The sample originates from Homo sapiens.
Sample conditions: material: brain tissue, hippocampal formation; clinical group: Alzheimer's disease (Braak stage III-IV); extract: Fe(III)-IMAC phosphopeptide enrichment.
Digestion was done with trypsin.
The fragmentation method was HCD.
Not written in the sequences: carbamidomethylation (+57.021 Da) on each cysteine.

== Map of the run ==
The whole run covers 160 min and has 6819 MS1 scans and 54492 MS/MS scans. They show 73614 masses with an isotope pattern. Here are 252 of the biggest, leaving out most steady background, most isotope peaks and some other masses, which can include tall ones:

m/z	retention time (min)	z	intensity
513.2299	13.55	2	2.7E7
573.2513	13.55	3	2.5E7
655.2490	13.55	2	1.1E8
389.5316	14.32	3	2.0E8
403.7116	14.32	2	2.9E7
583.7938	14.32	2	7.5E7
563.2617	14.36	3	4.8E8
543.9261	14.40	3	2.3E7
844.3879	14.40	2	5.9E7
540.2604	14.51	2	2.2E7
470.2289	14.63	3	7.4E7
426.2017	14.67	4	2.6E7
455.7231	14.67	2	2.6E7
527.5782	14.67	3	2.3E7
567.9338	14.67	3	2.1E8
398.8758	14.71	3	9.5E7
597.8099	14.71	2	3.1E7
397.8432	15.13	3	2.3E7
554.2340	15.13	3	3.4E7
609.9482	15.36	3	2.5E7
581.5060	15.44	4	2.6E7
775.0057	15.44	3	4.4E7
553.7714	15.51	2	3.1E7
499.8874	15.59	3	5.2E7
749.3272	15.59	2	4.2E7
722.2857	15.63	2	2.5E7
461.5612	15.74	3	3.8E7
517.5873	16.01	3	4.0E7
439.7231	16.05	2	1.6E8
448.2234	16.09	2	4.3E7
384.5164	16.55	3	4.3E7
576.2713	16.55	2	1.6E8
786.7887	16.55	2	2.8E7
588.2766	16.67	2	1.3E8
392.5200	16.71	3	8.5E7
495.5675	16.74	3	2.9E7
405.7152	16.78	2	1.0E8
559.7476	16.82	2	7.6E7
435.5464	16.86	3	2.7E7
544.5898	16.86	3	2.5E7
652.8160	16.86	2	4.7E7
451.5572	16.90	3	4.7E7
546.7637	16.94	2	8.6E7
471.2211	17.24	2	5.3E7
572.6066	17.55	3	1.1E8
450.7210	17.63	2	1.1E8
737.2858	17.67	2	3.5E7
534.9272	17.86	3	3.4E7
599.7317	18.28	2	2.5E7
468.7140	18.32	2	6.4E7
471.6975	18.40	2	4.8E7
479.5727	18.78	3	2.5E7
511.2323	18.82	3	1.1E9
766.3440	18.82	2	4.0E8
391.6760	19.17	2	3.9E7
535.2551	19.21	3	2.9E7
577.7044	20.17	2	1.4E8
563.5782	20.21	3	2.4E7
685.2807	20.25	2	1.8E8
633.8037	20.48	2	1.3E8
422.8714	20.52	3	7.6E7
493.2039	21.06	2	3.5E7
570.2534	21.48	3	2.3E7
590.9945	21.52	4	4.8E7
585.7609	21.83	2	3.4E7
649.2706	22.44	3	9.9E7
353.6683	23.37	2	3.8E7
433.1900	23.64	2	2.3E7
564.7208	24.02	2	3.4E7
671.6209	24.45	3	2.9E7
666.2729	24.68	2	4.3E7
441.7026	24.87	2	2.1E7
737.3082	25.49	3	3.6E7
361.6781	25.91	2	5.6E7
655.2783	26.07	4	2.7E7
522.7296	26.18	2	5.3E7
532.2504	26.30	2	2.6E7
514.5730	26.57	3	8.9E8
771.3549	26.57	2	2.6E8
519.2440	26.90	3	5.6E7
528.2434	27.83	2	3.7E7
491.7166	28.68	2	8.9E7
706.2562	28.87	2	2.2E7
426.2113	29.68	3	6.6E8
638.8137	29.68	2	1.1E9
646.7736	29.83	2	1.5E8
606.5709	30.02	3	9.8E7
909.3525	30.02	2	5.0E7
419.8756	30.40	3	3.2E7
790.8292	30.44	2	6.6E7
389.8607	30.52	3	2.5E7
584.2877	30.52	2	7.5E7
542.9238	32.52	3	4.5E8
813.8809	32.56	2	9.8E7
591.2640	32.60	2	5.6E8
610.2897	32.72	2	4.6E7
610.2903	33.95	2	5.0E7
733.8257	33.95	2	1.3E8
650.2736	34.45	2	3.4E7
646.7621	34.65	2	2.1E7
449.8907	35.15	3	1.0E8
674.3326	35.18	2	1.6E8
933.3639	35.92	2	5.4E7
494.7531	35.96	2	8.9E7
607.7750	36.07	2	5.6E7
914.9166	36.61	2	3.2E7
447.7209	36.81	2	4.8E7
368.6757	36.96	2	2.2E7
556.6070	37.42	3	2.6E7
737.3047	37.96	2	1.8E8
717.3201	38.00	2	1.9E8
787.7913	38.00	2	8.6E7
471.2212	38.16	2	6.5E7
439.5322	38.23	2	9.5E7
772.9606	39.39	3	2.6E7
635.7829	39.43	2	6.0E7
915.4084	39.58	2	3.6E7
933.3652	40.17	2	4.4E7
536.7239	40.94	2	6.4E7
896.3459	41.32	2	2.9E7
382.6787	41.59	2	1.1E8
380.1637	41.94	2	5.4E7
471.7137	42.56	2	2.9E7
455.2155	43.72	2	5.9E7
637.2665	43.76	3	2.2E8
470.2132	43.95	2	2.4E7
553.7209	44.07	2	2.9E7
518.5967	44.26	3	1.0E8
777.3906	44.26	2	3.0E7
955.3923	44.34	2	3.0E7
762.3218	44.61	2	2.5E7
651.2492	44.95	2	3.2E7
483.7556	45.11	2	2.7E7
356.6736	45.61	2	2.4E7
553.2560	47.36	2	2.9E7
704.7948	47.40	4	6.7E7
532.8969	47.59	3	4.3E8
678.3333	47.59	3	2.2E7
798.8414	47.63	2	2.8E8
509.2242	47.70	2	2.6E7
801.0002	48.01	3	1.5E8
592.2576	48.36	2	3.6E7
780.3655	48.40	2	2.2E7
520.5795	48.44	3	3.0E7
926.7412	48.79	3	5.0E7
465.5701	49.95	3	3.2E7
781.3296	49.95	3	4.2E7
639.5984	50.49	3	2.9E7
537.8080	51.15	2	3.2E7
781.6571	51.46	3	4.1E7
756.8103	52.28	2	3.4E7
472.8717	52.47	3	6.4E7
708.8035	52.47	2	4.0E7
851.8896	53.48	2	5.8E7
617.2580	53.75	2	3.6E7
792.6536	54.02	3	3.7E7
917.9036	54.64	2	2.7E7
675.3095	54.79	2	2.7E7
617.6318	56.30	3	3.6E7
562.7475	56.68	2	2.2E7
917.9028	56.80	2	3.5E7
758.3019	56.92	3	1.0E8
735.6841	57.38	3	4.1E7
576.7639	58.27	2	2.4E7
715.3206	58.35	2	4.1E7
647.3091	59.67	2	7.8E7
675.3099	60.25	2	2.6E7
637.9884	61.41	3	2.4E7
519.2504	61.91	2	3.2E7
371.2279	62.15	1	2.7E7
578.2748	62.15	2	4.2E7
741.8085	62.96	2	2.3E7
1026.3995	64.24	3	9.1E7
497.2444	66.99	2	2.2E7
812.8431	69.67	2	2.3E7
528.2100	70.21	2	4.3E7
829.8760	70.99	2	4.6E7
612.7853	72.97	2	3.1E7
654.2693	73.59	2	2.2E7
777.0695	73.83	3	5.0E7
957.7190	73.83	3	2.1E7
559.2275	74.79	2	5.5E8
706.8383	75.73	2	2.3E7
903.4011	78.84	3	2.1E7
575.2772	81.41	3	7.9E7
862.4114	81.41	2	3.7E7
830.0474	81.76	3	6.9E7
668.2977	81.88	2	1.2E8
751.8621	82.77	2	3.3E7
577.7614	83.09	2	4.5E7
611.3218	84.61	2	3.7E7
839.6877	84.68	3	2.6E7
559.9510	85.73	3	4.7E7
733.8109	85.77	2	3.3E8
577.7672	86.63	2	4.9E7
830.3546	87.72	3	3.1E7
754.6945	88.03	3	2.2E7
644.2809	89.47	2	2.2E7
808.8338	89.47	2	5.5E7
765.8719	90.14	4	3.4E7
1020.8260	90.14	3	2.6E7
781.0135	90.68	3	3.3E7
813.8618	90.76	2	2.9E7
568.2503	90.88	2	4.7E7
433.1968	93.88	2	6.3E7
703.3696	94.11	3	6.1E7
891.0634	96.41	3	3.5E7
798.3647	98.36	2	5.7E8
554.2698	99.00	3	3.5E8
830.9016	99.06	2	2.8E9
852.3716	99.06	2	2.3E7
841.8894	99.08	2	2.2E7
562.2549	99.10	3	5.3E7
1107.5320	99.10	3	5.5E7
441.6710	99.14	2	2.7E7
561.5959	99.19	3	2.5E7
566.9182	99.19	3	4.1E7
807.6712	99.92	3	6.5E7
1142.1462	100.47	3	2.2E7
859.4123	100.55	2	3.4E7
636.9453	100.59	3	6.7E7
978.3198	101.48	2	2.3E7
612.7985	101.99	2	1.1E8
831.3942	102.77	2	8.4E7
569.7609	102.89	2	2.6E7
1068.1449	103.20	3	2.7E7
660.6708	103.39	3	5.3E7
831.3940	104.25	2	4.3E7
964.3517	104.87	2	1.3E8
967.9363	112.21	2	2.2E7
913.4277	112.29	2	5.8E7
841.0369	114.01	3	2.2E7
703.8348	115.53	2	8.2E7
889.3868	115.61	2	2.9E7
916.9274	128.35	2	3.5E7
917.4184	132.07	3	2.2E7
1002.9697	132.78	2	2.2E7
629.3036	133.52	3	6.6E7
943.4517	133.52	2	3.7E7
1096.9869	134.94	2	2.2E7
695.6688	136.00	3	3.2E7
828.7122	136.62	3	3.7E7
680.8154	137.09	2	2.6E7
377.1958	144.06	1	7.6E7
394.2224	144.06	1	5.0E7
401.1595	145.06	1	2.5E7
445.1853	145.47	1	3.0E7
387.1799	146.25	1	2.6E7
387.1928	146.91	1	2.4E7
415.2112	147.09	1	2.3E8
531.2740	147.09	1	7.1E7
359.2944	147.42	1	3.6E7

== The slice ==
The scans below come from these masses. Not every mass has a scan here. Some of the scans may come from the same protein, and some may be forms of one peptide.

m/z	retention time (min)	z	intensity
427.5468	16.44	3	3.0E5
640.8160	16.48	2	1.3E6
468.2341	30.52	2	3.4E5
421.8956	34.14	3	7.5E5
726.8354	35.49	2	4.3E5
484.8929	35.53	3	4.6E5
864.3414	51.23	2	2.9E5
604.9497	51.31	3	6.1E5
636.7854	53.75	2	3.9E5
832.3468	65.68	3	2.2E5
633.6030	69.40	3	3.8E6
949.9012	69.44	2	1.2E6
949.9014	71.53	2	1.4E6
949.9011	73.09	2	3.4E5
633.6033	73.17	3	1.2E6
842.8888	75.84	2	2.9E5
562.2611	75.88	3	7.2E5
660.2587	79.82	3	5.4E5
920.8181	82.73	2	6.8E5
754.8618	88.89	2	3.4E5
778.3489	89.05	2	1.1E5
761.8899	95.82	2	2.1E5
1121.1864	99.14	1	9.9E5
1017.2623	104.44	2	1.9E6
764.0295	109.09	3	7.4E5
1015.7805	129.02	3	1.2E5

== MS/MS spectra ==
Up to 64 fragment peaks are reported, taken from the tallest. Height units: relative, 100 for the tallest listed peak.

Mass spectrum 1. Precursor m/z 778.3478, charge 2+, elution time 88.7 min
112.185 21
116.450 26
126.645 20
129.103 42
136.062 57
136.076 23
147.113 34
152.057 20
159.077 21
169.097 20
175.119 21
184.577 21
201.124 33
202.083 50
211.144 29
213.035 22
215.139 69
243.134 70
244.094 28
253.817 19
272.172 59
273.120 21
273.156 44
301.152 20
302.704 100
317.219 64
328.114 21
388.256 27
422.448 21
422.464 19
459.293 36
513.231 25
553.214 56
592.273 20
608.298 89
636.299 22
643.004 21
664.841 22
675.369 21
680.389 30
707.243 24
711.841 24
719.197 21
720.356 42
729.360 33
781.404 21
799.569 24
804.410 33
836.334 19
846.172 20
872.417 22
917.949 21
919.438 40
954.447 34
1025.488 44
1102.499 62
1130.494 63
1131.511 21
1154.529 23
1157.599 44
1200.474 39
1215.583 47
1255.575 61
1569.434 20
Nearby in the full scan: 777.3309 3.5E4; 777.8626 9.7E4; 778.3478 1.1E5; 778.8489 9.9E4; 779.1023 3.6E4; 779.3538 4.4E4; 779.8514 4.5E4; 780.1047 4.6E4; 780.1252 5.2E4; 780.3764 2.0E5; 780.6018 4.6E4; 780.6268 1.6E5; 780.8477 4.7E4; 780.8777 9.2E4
Marked peaks: 147.113 [y1] | 317.219 [y3] | 388.256 [y4] | 459.293 [y5] | 675.369 [y7] | 804.410 [y8] | 919.438 [y9] | 1200.474 [y11] | 243.134 [b2] | 129.103 [y1-H2O] | 1102.499 [y11-H3PO4] | 1215.583 [y12-H3PO4] | 608.298 [y12-H3PO4^2] | 664.841 [y13-H3PO4^2] | 215.139 [a2] | 729.360 [precursor-H3PO4^2]
First choice: ELLS[Phospho]NDESEAAGLK (high)

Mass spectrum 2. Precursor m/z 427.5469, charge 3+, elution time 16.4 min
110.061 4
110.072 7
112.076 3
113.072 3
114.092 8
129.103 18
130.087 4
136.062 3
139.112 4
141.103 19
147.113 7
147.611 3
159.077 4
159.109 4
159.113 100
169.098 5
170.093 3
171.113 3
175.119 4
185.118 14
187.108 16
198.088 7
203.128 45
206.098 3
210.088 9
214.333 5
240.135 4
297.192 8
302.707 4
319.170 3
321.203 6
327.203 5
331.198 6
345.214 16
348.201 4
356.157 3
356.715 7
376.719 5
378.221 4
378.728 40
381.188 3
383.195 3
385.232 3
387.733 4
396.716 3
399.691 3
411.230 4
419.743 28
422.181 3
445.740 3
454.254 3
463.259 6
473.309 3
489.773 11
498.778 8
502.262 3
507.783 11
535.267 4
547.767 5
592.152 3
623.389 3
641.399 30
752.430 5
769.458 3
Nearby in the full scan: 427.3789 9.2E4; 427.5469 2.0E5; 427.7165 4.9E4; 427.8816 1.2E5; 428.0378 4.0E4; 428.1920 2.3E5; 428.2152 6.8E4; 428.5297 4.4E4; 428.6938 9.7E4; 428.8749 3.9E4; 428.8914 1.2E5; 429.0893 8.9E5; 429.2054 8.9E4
Marked peaks: 147.113 [y1] | 345.214 [y3] | 473.309 [y4] | 641.399 [y6] | 321.203 [y6^2] | 769.458 [y7] | 385.232 [y7^2] | 547.767 [y10^2] | 187.108 [b2] | 129.103 [y1-H2O] | 130.087 [y1-NH3] | 327.203 [y3-H2O] | 623.389 [y6-H2O] | 752.430 [y7-NH3] | 376.719 [y7-NH3^2] | 419.743 [y8-H3PO4^2] | 463.259 [y9-H3PO4^2] | 498.778 [y10-H3PO4^2] | 169.098 [b2-H2O] | 240.135 [b3-H2O] | 159.113 [a2] | 159.077 [internal AS] | 171.113 [internal VA] | 297.192 [internal PAK]
First choice: SVASS[Phospho]QPAKPTK (fairly high); alternatively SVAS[Phospho]SQPAKPTK (very low)
The fragments leave the site open.

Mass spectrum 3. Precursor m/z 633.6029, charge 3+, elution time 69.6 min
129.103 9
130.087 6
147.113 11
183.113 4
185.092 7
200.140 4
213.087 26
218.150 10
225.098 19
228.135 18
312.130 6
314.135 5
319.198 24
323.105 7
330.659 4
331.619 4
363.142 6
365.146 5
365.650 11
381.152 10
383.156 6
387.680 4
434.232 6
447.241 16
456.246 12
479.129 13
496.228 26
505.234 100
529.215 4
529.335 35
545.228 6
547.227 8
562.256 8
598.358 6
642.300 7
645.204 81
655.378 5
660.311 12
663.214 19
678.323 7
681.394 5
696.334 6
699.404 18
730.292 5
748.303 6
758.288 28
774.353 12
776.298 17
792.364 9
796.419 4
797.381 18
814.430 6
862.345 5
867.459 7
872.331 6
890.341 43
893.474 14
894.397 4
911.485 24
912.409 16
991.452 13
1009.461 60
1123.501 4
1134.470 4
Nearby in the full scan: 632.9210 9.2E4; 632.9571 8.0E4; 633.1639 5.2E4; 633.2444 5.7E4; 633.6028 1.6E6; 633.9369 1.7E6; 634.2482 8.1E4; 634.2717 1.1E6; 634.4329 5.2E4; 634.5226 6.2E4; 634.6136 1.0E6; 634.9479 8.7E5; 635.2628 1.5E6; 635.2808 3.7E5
Marked peaks: 147.113 [y1] | 218.150 [y2] | 319.198 [y3] | 529.335 [y5] | 696.334 [y6] | 797.381 [y7] | 912.409 [y8] | 1009.461 [y9] | 505.234 [y9^2] | 1123.501 [y10] | 562.256 [y10^2] | 225.098 [b2] | 312.130 [b3] | 479.129 [b4] | 663.214 [b6] | 776.298 [b7] | 890.341 [b8] | 129.103 [y1-H2O] | 130.087 [y1-NH3] | 200.140 [y2-H2O] | 598.358 [y6-H3PO4] | 699.404 [y7-H3PO4] | 814.430 [y8-H3PO4] | 894.397 [y8-H2O] | 911.485 [y9-H3PO4] | 991.452 [y9-H2O] | 456.246 [y9-H3PO4^2] | 496.228 [y9-H2O^2] | 381.152 [b4-H3PO4] | 645.204 [b6-H2O] | 323.105 [b6-H2O^2] | 678.323 [b7-H3PO4] | 758.288 [b7-H2O] | 792.364 [b8-H3PO4] | 872.331 [b8-H2O] | 748.303 [a7] | 862.345 [a8] | 185.092 [internal PS] | 213.087 [internal PD] | 228.135 [internal LN] | 314.135 [internal PDT]
First choice: SHSS[Phospho]PSLNPDTS[Phospho]PITAK (fairly high)

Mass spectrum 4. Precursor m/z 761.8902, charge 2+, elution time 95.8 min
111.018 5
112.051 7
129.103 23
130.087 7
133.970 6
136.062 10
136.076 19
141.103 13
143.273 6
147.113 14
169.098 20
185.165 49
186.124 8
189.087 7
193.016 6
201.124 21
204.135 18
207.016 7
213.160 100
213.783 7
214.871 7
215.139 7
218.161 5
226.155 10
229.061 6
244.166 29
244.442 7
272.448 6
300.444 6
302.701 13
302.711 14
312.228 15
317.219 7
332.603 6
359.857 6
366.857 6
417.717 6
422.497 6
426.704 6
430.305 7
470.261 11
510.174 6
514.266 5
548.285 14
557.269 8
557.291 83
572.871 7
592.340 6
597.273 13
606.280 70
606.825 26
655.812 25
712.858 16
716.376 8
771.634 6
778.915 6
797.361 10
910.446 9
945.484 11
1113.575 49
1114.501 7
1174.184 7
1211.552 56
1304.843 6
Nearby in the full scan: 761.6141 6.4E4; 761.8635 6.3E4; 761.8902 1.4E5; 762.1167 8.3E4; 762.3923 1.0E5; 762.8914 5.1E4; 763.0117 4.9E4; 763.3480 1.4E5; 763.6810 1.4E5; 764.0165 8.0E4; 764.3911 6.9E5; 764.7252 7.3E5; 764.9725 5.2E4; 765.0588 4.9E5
Marked peaks: 147.113 [y1] | 204.135 [y2] | 317.219 [y3] | 430.305 [y4] | 1114.501 [y10] | 1211.552 [y11] | 606.280 [y11^2] | 655.812 [y12^2] | 213.160 [b2] | 312.228 [b3] | 129.103 [y1-H2O] | 130.087 [y1-NH3] | 186.124 [y2-H2O] | 716.376 [y7-H3PO4] | 945.484 [y9-H3PO4] | 1113.575 [y11-H3PO4] | 557.291 [y11-H3PO4^2] | 597.273 [y11-H2O^2] | 606.825 [y12-H3PO4^2] | 185.165 [a2] | 141.103 [internal PA-CO] | 169.098 [internal PA]
First choice: LVVPATQCGS[Phospho]LIGK (medium); alternatively LVVPAT[Phospho]QCGSLIGK (very low)
The fragments leave the site open.

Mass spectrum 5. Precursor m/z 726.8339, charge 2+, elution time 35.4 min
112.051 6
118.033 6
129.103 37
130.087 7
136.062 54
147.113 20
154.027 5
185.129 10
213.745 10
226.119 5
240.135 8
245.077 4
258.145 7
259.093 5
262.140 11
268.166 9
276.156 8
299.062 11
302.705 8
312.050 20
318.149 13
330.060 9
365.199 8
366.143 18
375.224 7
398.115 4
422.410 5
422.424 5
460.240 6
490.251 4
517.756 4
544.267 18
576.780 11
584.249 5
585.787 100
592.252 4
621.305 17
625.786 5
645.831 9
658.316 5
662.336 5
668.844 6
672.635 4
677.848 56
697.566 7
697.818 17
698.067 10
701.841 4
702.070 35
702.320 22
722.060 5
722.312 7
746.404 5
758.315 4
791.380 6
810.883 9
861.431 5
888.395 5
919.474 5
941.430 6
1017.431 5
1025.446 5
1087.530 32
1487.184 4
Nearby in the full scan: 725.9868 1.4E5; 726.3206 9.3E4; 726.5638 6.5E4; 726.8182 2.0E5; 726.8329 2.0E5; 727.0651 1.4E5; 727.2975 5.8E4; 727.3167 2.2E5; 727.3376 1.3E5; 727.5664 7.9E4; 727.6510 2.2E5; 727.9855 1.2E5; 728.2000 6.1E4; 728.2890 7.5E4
Marked peaks: 147.113 [y1] | 262.140 [y2] | 375.224 [y3] | 490.251 [y4] | 746.404 [y6] | 861.431 [y7] | 1087.530 [y9] | 544.267 [y9^2] | 185.129 [b2] | 366.143 [b3] | 129.103 [y1-H2O] | 130.087 [y1-NH3] | 585.787 [y10-H3PO4^2] | 621.305 [y11-H3PO4^2] | 268.166 [b3-H3PO4] | 677.848 [precursor-H3PO4^2] | 245.077 [internal ED]
First choice: LAT[Phospho]PEDKQDIDK (high)

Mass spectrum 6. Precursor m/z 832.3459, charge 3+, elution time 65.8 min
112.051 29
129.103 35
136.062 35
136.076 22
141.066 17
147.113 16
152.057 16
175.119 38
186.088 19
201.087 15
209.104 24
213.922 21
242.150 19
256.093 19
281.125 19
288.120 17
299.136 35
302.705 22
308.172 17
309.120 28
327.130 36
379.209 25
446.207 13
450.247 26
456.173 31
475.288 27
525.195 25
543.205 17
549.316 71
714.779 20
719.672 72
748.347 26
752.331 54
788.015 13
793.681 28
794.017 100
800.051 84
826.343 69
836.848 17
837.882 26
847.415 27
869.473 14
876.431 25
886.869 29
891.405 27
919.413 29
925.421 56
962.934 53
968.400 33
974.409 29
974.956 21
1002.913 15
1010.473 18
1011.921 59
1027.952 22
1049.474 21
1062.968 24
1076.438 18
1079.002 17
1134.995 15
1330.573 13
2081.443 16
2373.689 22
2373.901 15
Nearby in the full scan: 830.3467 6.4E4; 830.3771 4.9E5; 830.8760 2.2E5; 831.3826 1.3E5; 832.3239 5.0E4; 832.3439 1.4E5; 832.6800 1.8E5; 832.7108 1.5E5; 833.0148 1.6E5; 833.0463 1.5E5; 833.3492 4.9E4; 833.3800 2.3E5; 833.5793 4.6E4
Marked peaks: 175.119 [y1] | 748.347 [y6] | 847.415 [y7] | 1049.474 [y9] | 714.779 [y12^2] | 886.869 [y15^2] | 968.400 [y16^2] | 1011.921 [y17^2] | 1076.438 [y18^2] | 186.088 [b2] | 974.409 [b18^2] | 1330.573 [y12-H3PO4] | 837.882 [y15-H3PO4^2] | 919.413 [y16-H3PO4^2] | 962.934 [y17-H3PO4^2] | 1002.913 [y17-H2O^2] | 1062.968 [y19-H3PO4^2] | 1134.995 [y21-H3PO4^2] | 256.093 [b3-NH3] | 327.130 [b4-NH3] | 456.173 [b5-NH3] | 543.205 [b6-NH3] | 925.421 [b18-H3PO4^2] | 826.343 [precursor-H2O^3] | 288.120 [internal SAE] | 136.076 [immonium Y]
First choice: QGSAESYTSRPS[Phospho]DSDVSLEEDR (medium); alternatively QGSAESYTSRPSDS[Phospho]DVSLEEDR (very low); alternatively QGSAESYTS[Phospho]RPSDSDVSLEEDR (very low)
The fragments leave the site open.

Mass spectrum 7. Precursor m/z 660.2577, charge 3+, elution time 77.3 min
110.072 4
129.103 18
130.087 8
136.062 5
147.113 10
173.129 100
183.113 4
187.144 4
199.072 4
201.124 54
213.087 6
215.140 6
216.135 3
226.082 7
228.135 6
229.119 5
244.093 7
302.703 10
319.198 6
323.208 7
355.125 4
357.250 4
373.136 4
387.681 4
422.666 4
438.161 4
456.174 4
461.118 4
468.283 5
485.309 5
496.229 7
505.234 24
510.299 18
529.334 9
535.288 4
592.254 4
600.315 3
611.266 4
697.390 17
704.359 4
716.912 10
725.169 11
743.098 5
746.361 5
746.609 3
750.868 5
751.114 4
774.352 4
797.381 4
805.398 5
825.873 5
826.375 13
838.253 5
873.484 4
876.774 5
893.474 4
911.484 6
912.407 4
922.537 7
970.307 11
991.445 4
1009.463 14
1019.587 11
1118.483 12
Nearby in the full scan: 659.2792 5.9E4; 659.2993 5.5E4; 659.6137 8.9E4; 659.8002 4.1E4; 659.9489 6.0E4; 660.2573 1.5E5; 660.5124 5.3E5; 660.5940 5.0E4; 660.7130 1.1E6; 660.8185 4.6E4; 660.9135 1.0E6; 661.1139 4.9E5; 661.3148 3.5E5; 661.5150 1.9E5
Marked peaks: 147.113 [y1] | 319.198 [y3] | 529.334 [y5] | 797.381 [y7] | 912.407 [y8] | 1009.463 [y9] | 505.234 [y9^2] | 970.307 [b8] | 129.103 [y1-H2O] | 130.087 [y1-NH3] | 201.124 [y2-NH3] | 911.484 [y9-H3PO4] | 991.445 [y9-H2O] | 496.229 [y9-H2O^2] | 461.118 [b4-H3PO4] | 725.169 [b6-H2O] | 838.253 [b7-H2O] | 110.072 [immonium H]
First choice: S[Phospho]HSS[Phospho]PSLNPDTS[Phospho]PITAK (very low); alternatively SHS[Phospho]S[Phospho]PSLNPDTS[Phospho]PITAK (very low); alternatively S[Phospho]HS[Phospho]SPSLNPDTS[Phospho]PITAK (very low); alternatively S[Phospho]HSS[Phospho]PSLNPDT[Phospho]SPITAK (very low)
The fragments leave the site open.

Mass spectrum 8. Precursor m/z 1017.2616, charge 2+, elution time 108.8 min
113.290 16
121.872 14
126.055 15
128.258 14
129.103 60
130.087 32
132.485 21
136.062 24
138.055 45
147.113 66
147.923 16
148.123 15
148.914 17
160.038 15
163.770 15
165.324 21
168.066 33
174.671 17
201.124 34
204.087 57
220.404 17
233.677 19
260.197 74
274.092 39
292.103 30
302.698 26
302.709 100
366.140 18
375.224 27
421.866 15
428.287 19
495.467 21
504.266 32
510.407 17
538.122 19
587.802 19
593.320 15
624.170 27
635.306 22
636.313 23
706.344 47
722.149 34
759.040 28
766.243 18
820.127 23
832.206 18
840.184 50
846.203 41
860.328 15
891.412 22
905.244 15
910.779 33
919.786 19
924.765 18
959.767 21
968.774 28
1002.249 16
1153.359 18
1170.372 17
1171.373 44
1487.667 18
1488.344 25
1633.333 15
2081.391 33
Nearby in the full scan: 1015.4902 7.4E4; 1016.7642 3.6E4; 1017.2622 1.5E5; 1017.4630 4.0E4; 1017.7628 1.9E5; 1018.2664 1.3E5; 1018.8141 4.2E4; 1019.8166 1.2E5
Marked peaks: nothing assigned
First choice: no reliable match

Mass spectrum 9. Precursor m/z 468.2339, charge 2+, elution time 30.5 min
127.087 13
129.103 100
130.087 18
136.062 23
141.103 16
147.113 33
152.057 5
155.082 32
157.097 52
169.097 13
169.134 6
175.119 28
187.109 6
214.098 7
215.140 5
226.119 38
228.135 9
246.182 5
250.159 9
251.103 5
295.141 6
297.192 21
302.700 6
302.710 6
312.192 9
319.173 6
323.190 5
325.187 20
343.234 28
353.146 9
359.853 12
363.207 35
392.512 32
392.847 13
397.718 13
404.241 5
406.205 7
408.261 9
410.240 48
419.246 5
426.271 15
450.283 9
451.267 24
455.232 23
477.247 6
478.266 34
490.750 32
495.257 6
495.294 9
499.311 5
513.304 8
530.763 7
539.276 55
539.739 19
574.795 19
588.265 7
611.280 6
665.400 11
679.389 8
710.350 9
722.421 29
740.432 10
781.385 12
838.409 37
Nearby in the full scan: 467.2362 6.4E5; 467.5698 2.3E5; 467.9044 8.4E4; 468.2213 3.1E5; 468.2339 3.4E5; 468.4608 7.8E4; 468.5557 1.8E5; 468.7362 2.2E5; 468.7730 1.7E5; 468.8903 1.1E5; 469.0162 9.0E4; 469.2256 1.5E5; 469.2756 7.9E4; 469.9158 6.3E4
Marked peaks: 147.113 [y1] | 246.182 [y2] | 343.234 [y3] | 611.280 [y5] | 710.350 [y6] | 781.385 [y7] | 838.409 [y8] | 155.082 [b2] | 226.119 [b3] | 325.187 [b4] | 129.103 [y1-H2O] | 130.087 [y1-NH3] | 426.271 [y4-H3PO4] | 513.304 [y5-H3PO4] | 740.432 [y8-H3PO4] | 495.257 [b6-H3PO4] | 127.087 [a2] | 297.192 [a4] | 419.246 [precursor-H3PO4^2] | 228.135 [internal GAV]
First choice: PGAVST[Phospho]PVK (medium); alternatively PGAVS[Phospho]TPVK (very low)
The fragments leave the site open.

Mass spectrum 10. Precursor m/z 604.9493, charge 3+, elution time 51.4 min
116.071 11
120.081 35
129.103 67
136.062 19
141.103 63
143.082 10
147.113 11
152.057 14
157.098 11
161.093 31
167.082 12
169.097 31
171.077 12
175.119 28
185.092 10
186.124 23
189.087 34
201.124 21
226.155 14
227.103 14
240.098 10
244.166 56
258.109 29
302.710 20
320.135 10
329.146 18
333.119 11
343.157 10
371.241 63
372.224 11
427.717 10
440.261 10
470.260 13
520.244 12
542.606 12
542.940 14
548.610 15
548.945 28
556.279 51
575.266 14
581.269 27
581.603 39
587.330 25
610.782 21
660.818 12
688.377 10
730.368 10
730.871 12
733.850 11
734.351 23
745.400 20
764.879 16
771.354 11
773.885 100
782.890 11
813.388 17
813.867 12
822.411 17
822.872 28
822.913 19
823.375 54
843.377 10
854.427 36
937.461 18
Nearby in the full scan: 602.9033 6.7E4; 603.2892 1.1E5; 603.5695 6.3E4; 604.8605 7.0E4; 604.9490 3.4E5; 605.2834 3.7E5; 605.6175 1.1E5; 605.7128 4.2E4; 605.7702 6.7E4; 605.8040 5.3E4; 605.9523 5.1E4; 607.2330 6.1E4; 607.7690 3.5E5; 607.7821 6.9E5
Marked peaks: 175.119 [y1] | 371.241 [y3] | 186.124 [y3^2] | 343.157 [y5^2] | 843.377 [y7] | 822.872 [y15^2] | 581.269 [y16^3] | 169.097 [b2] | 440.261 [y4-H3PO4] | 587.330 [y5-H3PO4] | 688.377 [y6-H3PO4] | 745.400 [y7-H3PO4] | 730.368 [y14-H3PO4^2] | 773.885 [y15-H3PO4^2] | 813.867 [y15-H2O^2] | 822.411 [y16-H3PO4^2] | 141.103 [a2] | 120.081 [immonium F] | 581.603 [y16^3 M+1] | 730.871 [y14-H3PO4^2 M+1] | 822.913 [y16-H3PO4^2 M+1] | 823.375 [y15^2 M+1]
First choice: APSERPGTSSGTFS[Phospho]PVR (high)

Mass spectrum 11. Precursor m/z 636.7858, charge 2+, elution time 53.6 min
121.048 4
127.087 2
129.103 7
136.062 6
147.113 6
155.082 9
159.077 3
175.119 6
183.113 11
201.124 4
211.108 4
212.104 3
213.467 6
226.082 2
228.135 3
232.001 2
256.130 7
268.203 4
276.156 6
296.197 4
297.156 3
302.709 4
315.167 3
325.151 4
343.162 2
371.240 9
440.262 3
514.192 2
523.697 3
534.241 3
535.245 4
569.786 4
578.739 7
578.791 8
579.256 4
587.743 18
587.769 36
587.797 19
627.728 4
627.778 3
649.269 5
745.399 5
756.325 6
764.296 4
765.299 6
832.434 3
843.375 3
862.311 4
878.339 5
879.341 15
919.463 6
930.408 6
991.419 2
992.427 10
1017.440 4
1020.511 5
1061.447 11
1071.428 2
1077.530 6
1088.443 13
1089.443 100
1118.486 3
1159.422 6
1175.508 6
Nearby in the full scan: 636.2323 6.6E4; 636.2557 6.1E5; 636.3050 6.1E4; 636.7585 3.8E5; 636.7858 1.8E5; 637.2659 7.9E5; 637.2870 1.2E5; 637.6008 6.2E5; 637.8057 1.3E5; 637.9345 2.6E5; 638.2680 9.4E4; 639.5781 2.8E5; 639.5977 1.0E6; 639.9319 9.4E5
Against scan 10, this peptide measures about 540.27 Da lighter. Shared peaks include scan 10's y1, y3 and y7.
Marked peaks: 175.119 [y1] | 371.240 [y3] | 843.375 [y7] | 930.408 [y8] | 1017.440 [y9] | 1118.486 [y10] | 1175.508 [y11] | 155.082 [b2] | 256.130 [b3] | 343.162 [b4] | 440.262 [y4-H3PO4] | 745.399 [y7-H3PO4] | 832.434 [y8-H3PO4] | 919.463 [y9-H3PO4] | 1020.511 [y10-H3PO4] | 1077.530 [y11-H3PO4] | 579.256 [y11-H2O^2] | 325.151 [b4-H2O] | 127.087 [a2] | 228.135 [a3] | 315.167 [a4] | 587.797 [precursor-H3PO4^2] | 627.778 [precursor-H2O^2]
First choice: PGTSSGTFS[Phospho]PVR (fairly high); alternatively PGTSSGT[Phospho]FSPVR (very low)
The fragments leave the site open.

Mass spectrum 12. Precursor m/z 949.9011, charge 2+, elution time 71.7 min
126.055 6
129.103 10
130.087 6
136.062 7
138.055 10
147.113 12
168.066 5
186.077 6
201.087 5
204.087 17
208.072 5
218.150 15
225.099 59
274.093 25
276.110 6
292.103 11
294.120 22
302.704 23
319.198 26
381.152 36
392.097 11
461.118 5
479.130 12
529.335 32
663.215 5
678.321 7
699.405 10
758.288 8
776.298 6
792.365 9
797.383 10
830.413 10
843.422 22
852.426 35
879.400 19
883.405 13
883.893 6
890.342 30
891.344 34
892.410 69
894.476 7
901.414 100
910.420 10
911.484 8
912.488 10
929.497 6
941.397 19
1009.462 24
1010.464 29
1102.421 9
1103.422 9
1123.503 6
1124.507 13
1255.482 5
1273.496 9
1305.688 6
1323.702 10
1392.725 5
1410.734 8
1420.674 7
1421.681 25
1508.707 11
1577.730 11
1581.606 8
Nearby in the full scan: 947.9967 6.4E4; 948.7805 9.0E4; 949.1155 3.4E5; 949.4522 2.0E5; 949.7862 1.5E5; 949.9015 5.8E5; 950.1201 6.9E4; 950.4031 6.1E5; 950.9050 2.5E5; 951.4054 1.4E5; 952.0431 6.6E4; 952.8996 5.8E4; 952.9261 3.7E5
The same neutral mass as scan 3, in a different charge state, but 2 min later. A modification may sit on another residue here, which would move the fragments between the two sites. Recurring here: that scan's b8, y1, y2, y3, y5, y7, y9 and y10.
Marked peaks: 147.113 [y1] | 218.150 [y2] | 319.198 [y3] | 529.335 [y5] | 797.383 [y7] | 1009.462 [y9] | 1123.503 [y10] | 1420.674 [y13] | 225.099 [b2] | 392.097 [b3] | 479.130 [b4] | 663.215 [b6] | 776.298 [b7] | 890.342 [b8] | 1102.421 [b10] | 129.103 [y1-H2O] | 130.087 [y1-NH3] | 699.405 [y7-H3PO4] | 911.484 [y9-H3PO4] | 294.120 [b3-H3PO4] | 381.152 [b4-H3PO4] | 461.118 [b4-H2O] | 678.321 [b7-H3PO4] | 758.288 [b7-H2O] | 792.365 [b8-H3PO4] | 941.397 [precursor-NH3^2] | 891.344 [b8 M+1] | 1010.464 [y9 M+1] | 1103.422 [b10 M+1]
First choice: SHS[Phospho]SPSLNPDTS[Phospho]PITAK (medium); alternatively SHSS[Phospho]PSLNPDTS[Phospho]PITAK (very low); alternatively SHS[Phospho]SPSLNPDT[Phospho]SPITAK (very low)
The fragments leave the site open.

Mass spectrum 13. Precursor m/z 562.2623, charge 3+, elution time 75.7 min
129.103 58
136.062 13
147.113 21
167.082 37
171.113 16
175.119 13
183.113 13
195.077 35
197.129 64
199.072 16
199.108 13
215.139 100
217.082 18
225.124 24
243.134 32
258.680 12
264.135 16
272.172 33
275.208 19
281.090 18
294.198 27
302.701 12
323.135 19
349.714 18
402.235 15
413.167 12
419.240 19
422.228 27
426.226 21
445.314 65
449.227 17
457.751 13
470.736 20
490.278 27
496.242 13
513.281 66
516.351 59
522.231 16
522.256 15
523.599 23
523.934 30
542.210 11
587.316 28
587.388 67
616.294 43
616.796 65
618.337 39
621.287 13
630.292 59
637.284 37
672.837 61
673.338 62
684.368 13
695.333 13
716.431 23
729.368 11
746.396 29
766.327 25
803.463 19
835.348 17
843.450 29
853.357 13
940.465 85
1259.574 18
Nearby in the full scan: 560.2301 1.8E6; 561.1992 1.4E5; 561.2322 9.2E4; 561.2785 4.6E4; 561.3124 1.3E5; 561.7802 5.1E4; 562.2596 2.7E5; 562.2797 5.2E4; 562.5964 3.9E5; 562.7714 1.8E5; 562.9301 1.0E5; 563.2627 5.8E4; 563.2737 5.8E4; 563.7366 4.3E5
Marked peaks: 147.113 [y1] | 275.208 [y2] | 445.314 [y4] | 516.351 [y5] | 258.680 [y5^2] | 587.388 [y6] | 294.198 [y6^2] | 716.431 [y7] | 803.463 [y8] | 402.235 [y8^2] | 243.134 [b2] | 129.103 [y1-H2O] | 349.714 [y7-H2O^2] | 457.751 [y9-H2O^2] | 616.294 [y12-H3PO4^2] | 672.837 [y13-H3PO4^2] | 225.124 [b2-H2O] | 215.139 [a2] | 616.796 [y12-H3PO4^2 M+1] | 673.338 [y13-H3PO4^2 M+1]
First choice: ELLS[Phospho]N[Deamidated]DESEAAGLKK (fairly high)

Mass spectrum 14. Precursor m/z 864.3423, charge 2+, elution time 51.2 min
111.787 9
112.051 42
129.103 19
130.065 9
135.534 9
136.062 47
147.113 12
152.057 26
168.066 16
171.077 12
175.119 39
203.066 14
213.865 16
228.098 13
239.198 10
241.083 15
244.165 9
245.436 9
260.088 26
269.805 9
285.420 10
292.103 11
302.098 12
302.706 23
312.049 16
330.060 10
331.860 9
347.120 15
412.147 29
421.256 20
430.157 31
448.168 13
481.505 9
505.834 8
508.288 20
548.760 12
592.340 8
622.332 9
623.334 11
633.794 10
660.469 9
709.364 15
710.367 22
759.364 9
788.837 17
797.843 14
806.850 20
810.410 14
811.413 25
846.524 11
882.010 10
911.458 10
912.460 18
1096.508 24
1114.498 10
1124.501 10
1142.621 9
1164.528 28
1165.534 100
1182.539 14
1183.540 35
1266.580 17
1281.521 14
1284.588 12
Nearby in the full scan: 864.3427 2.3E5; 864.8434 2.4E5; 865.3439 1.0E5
Marked peaks: 175.119 [y1] | 421.256 [y3] | 508.288 [y4] | 622.332 [y5] | 709.364 [y6] | 810.410 [y7] | 911.458 [y8] | 203.066 [b2] | 260.088 [b3] | 347.120 [b4] | 448.168 [b5] | 1182.539 [y11-H3PO4] | 430.157 [b5-H2O]
First choice: SDGSTSS[Phospho]DTTSNSFVR (low); alternatively SDGSTS[Phospho]SDTTSNSFVR (low)
The fragments leave the site open.

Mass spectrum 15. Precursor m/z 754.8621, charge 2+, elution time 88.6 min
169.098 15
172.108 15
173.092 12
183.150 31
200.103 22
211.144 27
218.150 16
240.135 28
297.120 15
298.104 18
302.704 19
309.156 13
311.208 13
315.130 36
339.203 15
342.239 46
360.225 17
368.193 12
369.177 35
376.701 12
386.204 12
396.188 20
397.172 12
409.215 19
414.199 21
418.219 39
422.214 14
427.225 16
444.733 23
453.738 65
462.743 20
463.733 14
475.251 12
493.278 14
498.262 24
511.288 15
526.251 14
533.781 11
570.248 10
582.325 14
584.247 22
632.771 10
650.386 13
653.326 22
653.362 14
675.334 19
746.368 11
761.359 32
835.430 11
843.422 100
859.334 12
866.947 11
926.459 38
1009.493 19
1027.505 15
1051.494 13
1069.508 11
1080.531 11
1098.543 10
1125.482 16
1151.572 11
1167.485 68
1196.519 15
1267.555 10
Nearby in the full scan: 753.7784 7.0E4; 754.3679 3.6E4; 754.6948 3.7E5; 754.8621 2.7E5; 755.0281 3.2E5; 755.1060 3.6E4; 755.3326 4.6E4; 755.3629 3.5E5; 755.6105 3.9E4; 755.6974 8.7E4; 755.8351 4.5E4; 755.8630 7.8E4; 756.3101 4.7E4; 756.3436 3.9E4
Marked peaks: 342.239 [y3] | 650.386 [y6] | 173.092 [b2] | 859.334 [b8] | 1167.485 [b11] | 584.247 [b11^2] | 632.771 [b12^2] | 761.359 [b8-H3PO4] | 1069.508 [b11-H3PO4]
First choice: ATHPPSST[Phospho]PPNPLL (very low); alternatively ATHPPSS[Phospho]TPPNPLL (very low); alternatively ATHPPS[Phospho]STPPNPLL (very low)
The fragments leave the site open.

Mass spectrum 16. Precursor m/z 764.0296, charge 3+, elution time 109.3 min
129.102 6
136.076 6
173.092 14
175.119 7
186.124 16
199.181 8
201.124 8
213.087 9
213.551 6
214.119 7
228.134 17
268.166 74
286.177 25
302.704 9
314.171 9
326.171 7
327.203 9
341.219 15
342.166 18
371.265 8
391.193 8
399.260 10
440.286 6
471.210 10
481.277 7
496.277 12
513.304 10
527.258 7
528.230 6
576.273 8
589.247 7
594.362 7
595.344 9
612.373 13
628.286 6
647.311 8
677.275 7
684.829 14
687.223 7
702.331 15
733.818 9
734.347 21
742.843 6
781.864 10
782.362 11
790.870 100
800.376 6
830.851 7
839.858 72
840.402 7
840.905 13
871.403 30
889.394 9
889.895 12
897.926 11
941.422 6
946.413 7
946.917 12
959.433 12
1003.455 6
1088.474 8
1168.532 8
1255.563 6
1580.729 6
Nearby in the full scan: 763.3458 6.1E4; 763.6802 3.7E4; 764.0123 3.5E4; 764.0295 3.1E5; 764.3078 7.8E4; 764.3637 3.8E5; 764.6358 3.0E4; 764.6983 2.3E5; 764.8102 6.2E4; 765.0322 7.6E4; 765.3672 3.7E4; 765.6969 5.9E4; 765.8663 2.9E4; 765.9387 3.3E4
Marked peaks: 175.119 [y1] | 391.193 [y3] | 576.273 [y5] | 647.311 [y6] | 734.347 [y7] | 871.403 [y8] | 677.275 [y12^2] | 733.818 [y13^2] | 839.858 [y15^2] | 889.394 [y16^2] | 946.413 [y17^2] | 173.092 [b2] | 286.177 [b3] | 399.260 [b4] | 513.304 [b5] | 612.373 [b6] | 527.258 [y10-H3PO4^2] | 1168.532 [y11-H3PO4] | 1255.563 [y12-H3PO4] | 628.286 [y12-H3PO4^2] | 684.829 [y13-H3PO4^2] | 1580.729 [y15-H3PO4] | 790.870 [y15-H3PO4^2] | 830.851 [y15-H2O^2] | 840.402 [y16-H3PO4^2] | 268.166 [b3-H2O] | 496.277 [b5-NH3] | 594.362 [b6-H2O] | 595.344 [b6-NH3] | 371.265 [a4] | 186.124 [internal NV-CO] | 201.124 [internal LS] | 213.087 [internal PD] | 214.119 [internal NV] | 228.134 [internal LN] | 326.171 [internal PDL] | 327.203 [internal LNV] | 341.219 [internal LLN] | 440.286 [internal LLNV] | 528.230 [internal PDLSD] | 840.905 [y16-H3PO4^2 M+1] | 889.895 [y16^2 M+1] | 946.917 [y17^2 M+1]
First choice: ATLLNVPDLSDS[Phospho]IHSANASER (fairly high)

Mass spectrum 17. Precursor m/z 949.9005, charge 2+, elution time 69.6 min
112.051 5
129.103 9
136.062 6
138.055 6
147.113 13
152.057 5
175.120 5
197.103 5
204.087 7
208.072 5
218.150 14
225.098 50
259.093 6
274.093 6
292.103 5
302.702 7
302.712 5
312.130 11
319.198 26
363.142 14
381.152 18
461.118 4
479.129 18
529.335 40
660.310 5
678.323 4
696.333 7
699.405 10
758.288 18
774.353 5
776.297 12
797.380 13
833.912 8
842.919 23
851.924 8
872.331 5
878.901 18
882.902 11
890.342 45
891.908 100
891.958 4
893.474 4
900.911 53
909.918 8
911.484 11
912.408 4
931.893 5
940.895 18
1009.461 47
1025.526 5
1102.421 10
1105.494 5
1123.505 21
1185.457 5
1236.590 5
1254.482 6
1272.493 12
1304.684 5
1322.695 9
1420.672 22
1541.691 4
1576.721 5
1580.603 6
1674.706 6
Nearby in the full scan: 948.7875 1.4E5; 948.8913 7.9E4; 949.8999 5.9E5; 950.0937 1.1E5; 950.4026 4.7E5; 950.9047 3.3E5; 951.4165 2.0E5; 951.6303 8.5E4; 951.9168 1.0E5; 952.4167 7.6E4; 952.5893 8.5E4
The same neutral mass as scan 3, at another charge and at about the same time. The peaks in common include that scan's y2, y3, y5, y6, y7, y8, y9 and y10.
Marked peaks: 147.113 [y1] | 218.150 [y2] | 319.198 [y3] | 529.335 [y5] | 696.333 [y6] | 797.380 [y7] | 912.408 [y8] | 1009.461 [y9] | 1123.505 [y10] | 1236.590 [y11] | 1420.672 [y13] | 1674.706 [y15] | 225.098 [b2] | 312.130 [b3] | 479.129 [b4] | 776.297 [b7] | 890.342 [b8] | 1102.421 [b10] | 1580.603 [b14] | 129.103 [y1-H2O] | 699.405 [y7-H3PO4] | 911.484 [y9-H3PO4] | 1025.526 [y10-H3PO4] | 1322.695 [y13-H3PO4] | 1576.721 [y15-H3PO4] | 381.152 [b4-H3PO4] | 461.118 [b4-H2O] | 678.323 [b7-H3PO4] | 758.288 [b7-H2O] | 872.331 [b8-H2O] | 1105.494 [b11-H3PO4] | 1185.457 [b11-H2O] | 1272.493 [b12-H3PO4] | 197.103 [a2] | 900.911 [precursor-H3PO4^2] | 940.895 [precursor-H2O^2]
First choice: SHSS[Phospho]PSLNPDTS[Phospho]PITAK (fairly high)

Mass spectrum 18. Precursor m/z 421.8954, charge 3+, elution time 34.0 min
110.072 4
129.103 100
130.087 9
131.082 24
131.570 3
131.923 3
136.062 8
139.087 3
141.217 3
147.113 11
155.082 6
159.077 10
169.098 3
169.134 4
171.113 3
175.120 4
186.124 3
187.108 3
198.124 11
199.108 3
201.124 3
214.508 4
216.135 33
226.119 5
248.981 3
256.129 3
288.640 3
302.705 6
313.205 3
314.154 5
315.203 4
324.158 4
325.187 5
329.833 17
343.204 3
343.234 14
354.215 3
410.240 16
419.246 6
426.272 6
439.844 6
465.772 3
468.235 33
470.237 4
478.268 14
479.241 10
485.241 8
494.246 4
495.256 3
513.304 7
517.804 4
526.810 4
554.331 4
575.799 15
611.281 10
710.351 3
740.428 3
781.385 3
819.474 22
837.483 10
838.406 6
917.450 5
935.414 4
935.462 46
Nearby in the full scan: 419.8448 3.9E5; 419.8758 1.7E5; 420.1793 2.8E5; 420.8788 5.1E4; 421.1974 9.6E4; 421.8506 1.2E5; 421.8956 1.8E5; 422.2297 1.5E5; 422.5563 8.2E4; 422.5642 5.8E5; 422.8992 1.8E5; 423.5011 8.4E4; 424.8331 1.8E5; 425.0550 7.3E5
Marked peaks: 147.113 [y1] | 343.234 [y3] | 611.281 [y5] | 710.351 [y6] | 781.385 [y7] | 838.406 [y8] | 935.462 [y9] | 468.235 [y9^2] | 575.799 [y11^2] | 201.124 [b2] | 426.272 [b4] | 554.331 [b6] | 129.103 [y1-H2O] | 130.087 [y1-NH3] | 513.304 [y5-H3PO4] | 740.428 [y8-H3PO4] | 837.483 [y9-H3PO4] | 917.450 [y9-H2O] | 419.246 [y9-H3PO4^2] | 526.810 [y11-H3PO4^2] | 226.119 [internal PGA] | 325.187 [internal PGAV] | 354.215 [internal KPGA]
First choice: ISKPGAVS[Phospho]TPVK (low); alternatively ISKPGAVST[Phospho]PVK (low)
The fragments leave the site open.

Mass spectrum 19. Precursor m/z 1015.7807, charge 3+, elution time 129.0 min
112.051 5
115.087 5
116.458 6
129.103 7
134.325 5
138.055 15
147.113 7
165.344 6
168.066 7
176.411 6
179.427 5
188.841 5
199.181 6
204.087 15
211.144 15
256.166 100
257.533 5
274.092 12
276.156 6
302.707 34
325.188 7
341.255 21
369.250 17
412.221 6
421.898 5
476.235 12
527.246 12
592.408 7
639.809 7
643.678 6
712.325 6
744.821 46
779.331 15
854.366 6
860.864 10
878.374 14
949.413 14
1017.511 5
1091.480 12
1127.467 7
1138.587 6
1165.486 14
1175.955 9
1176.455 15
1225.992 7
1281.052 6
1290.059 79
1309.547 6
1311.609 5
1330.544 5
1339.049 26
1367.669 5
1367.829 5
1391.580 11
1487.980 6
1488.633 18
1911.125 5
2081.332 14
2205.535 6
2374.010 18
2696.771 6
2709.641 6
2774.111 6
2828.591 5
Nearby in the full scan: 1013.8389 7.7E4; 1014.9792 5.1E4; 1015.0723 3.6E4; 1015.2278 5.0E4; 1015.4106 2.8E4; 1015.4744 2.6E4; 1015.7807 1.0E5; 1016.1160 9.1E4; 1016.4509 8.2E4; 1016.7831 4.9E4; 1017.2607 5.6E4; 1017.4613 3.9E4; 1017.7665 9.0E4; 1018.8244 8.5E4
Marked peaks: 147.113 [y1] | 276.156 [y2] | 476.235 [y4] | 878.374 [y8] | 949.413 [y9] | 1165.486 [y11] | 1391.580 [y13] | 1488.633 [y14] | 744.821 [y14^2] | 1339.049 [y25^2] | 256.166 [b3] | 369.250 [b4] | 129.103 [y1-H2O] | 779.331 [y15-H3PO4^2] | 860.864 [y16-H3PO4^2] | 1290.059 [y25-H3PO4^2] | 1330.544 [y25-NH3^2] | 115.087 [a2] | 341.255 [a4] | 211.144 [internal IP] | 325.188 [internal IPGG] | 412.221 [internal PGGLS] | 527.246 [internal PGGLSD]
First choice: AALIPGGLSDGQFYS[Phospho]PPESEAGSEEAEEK (fairly high)

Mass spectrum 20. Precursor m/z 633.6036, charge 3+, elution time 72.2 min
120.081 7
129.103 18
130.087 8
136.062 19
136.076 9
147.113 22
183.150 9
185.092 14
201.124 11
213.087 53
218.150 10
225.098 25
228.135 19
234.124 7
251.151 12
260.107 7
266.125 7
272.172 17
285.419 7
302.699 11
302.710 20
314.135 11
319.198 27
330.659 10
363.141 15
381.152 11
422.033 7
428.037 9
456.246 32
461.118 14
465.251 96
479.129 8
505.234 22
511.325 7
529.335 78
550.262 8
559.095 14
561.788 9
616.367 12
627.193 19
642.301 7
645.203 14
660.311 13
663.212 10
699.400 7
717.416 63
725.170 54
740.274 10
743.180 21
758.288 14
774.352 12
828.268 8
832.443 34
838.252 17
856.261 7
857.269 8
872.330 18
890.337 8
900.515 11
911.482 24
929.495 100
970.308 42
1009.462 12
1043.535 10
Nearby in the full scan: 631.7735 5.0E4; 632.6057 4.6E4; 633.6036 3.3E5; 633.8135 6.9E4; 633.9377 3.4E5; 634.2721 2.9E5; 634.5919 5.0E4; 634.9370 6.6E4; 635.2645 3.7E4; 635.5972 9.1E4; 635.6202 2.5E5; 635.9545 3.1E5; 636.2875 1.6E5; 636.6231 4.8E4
Same precursor as scan 3, but 3 min later. A modification may sit on another residue here, which would move the fragments between the two sites. Recurring here: that scan's b2, y1, y2, y3 and y5.
Marked peaks: 147.113 [y1] | 218.150 [y2] | 319.198 [y3] | 529.335 [y5] | 616.367 [y6] | 717.416 [y7] | 832.443 [y8] | 929.495 [y9] | 465.251 [y9^2] | 1043.535 [y10] | 225.098 [b2] | 559.095 [b4] | 743.180 [b6] | 856.261 [b7] | 970.308 [b8] | 129.103 [y1-H2O] | 130.087 [y1-NH3] | 201.124 [y2-NH3] | 511.325 [y5-H2O] | 699.400 [y7-H2O] | 911.482 [y9-H2O] | 456.246 [y9-H2O^2] | 461.118 [b4-H3PO4] | 645.203 [b6-H3PO4] | 725.170 [b6-H2O] | 758.288 [b7-H3PO4] | 838.252 [b7-H2O] | 872.330 [b8-H3PO4] | 828.268 [a7] | 185.092 [internal PS] | 213.087 [internal PD] | 228.135 [internal LN] | 314.135 [internal PDT]
First choice: SHS[Phospho]S[Phospho]PSLNPDTSPITAK (fairly high); alternatively SHSS[Phospho]PS[Phospho]LNPDTSPITAK (very low)
The fragments leave the site open.

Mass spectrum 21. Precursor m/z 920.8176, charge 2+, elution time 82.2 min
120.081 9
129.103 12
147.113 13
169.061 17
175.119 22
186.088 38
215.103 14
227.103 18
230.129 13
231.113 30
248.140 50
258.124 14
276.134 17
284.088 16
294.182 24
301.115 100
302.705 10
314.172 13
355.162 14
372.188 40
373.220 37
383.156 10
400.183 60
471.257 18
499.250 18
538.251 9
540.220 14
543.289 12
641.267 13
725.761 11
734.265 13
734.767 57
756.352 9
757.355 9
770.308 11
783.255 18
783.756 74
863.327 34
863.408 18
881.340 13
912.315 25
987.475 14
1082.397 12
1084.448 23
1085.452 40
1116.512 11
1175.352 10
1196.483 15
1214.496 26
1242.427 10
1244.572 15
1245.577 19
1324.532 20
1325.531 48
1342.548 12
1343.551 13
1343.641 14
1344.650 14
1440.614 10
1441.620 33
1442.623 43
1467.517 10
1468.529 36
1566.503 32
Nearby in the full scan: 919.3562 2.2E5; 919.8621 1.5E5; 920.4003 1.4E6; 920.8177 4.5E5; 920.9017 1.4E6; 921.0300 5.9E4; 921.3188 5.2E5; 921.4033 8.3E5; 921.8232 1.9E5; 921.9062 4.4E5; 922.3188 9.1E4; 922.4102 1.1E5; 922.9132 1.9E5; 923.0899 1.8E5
Marked peaks: 147.113 [y1] | 294.182 [y2] | 538.251 [y4] | 783.255 [y12^2] | 276.134 [b2] | 129.103 [y1-H2O] | 1467.517 [y12-H3PO4] | 734.265 [y12-H3PO4^2] | 258.124 [b2-H2O] | 248.140 [a2] | 120.081 [immonium F]
First choice: QFPECDS[Phospho]DEDEDFK (medium)

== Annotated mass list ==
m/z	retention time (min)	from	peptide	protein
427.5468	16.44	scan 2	SVASS[Phospho]QPAKPTK (site uncertain)	TJP1
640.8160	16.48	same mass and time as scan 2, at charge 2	SVASS[Phospho]QPAKPTK (site uncertain)	TJP1
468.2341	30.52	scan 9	PGAVST[Phospho]PVK (site uncertain)	TJP1
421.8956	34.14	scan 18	ISKPGAVS[Phospho]TPVK (site uncertain)	TJP1
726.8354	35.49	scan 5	LAT[Phospho]PEDKQDIDK	SEPTIN5
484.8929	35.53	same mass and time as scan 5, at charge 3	LAT[Phospho]PEDKQDIDK	SEPTIN5
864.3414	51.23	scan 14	SDGSTSS[Phospho]DTTSNSFVR (site uncertain)	CACNB1 (or a close relative)
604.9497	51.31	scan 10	APSERPGTSSGTFS[Phospho]PVR	PSD3
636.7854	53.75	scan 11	PGTSSGTFS[Phospho]PVR (site uncertain)	PSD3
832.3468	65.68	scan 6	QGSAESYTSRPS[Phospho]DSDVSLEEDR (site uncertain)	CACNB1
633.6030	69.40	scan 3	SHSS[Phospho]PSLNPDTS[Phospho]PITAK	PSD3
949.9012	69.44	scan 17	SHSS[Phospho]PSLNPDTS[Phospho]PITAK	PSD3
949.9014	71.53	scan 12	SHS[Phospho]SPSLNPDTS[Phospho]PITAK (site uncertain)	PSD3
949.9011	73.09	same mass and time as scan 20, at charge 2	SHS[Phospho]S[Phospho]PSLNPDTSPITAK (site uncertain)	PSD3
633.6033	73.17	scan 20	SHS[Phospho]S[Phospho]PSLNPDTSPITAK (site uncertain)	PSD3
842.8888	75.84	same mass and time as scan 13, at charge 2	ELLS[Phospho]N[Deamidated]DESEAAGLKK	PSD3
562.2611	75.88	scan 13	ELLS[Phospho]N[Deamidated]DESEAAGLKK	PSD3
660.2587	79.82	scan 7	S[Phospho]HSS[Phospho]PSLNPDTS[Phospho]PITAK (only a guess)	PSD3, if the peptide is right
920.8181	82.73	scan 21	QFPECDS[Phospho]DEDEDFK (uncertain)	SEPTIN5 (or a close relative), if the peptide is right
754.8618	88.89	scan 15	ATHPPSST[Phospho]PPNPLL (only a guess)	CACNB1, if the peptide is right
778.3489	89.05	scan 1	ELLS[Phospho]NDESEAAGLK	PSD3
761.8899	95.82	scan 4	LVVPATQCGS[Phospho]LIGK (site uncertain)	PCBP1
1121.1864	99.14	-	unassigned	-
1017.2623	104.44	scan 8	unassigned	-
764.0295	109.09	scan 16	ATLLNVPDLSDS[Phospho]IHSANASER	TJP1
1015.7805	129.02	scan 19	AALIPGGLSDGQFYS[Phospho]PPESEAGSEEAEEK	STARD3NL

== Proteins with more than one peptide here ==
- Scans 1, 3, 10, 11, 12, 13, 17 and 20: 5 peptides of PH and SEC7 domain-containing protein 3 (PSD3, Q9NYI0). These scans cover residues 367-383 and 994-1025 of its 1048 residues. Scan 7 may belong here too.
- Scans 2, 9, 16 and 18: 4 peptides of Tight junction protein 1 (TJP1, Q07157). These scans cover residues 175-186, 266-286 and 346-357 of its 1748 residues.
- Scans 6 and 14: 2 peptides of Voltage-dependent L-type calcium channel subunit beta-1 (CACNB1, Q02641). These scans cover residues 41-78 of its 598 residues. 1 of the peptides could also come from a close relative. Scan 15 may belong here too.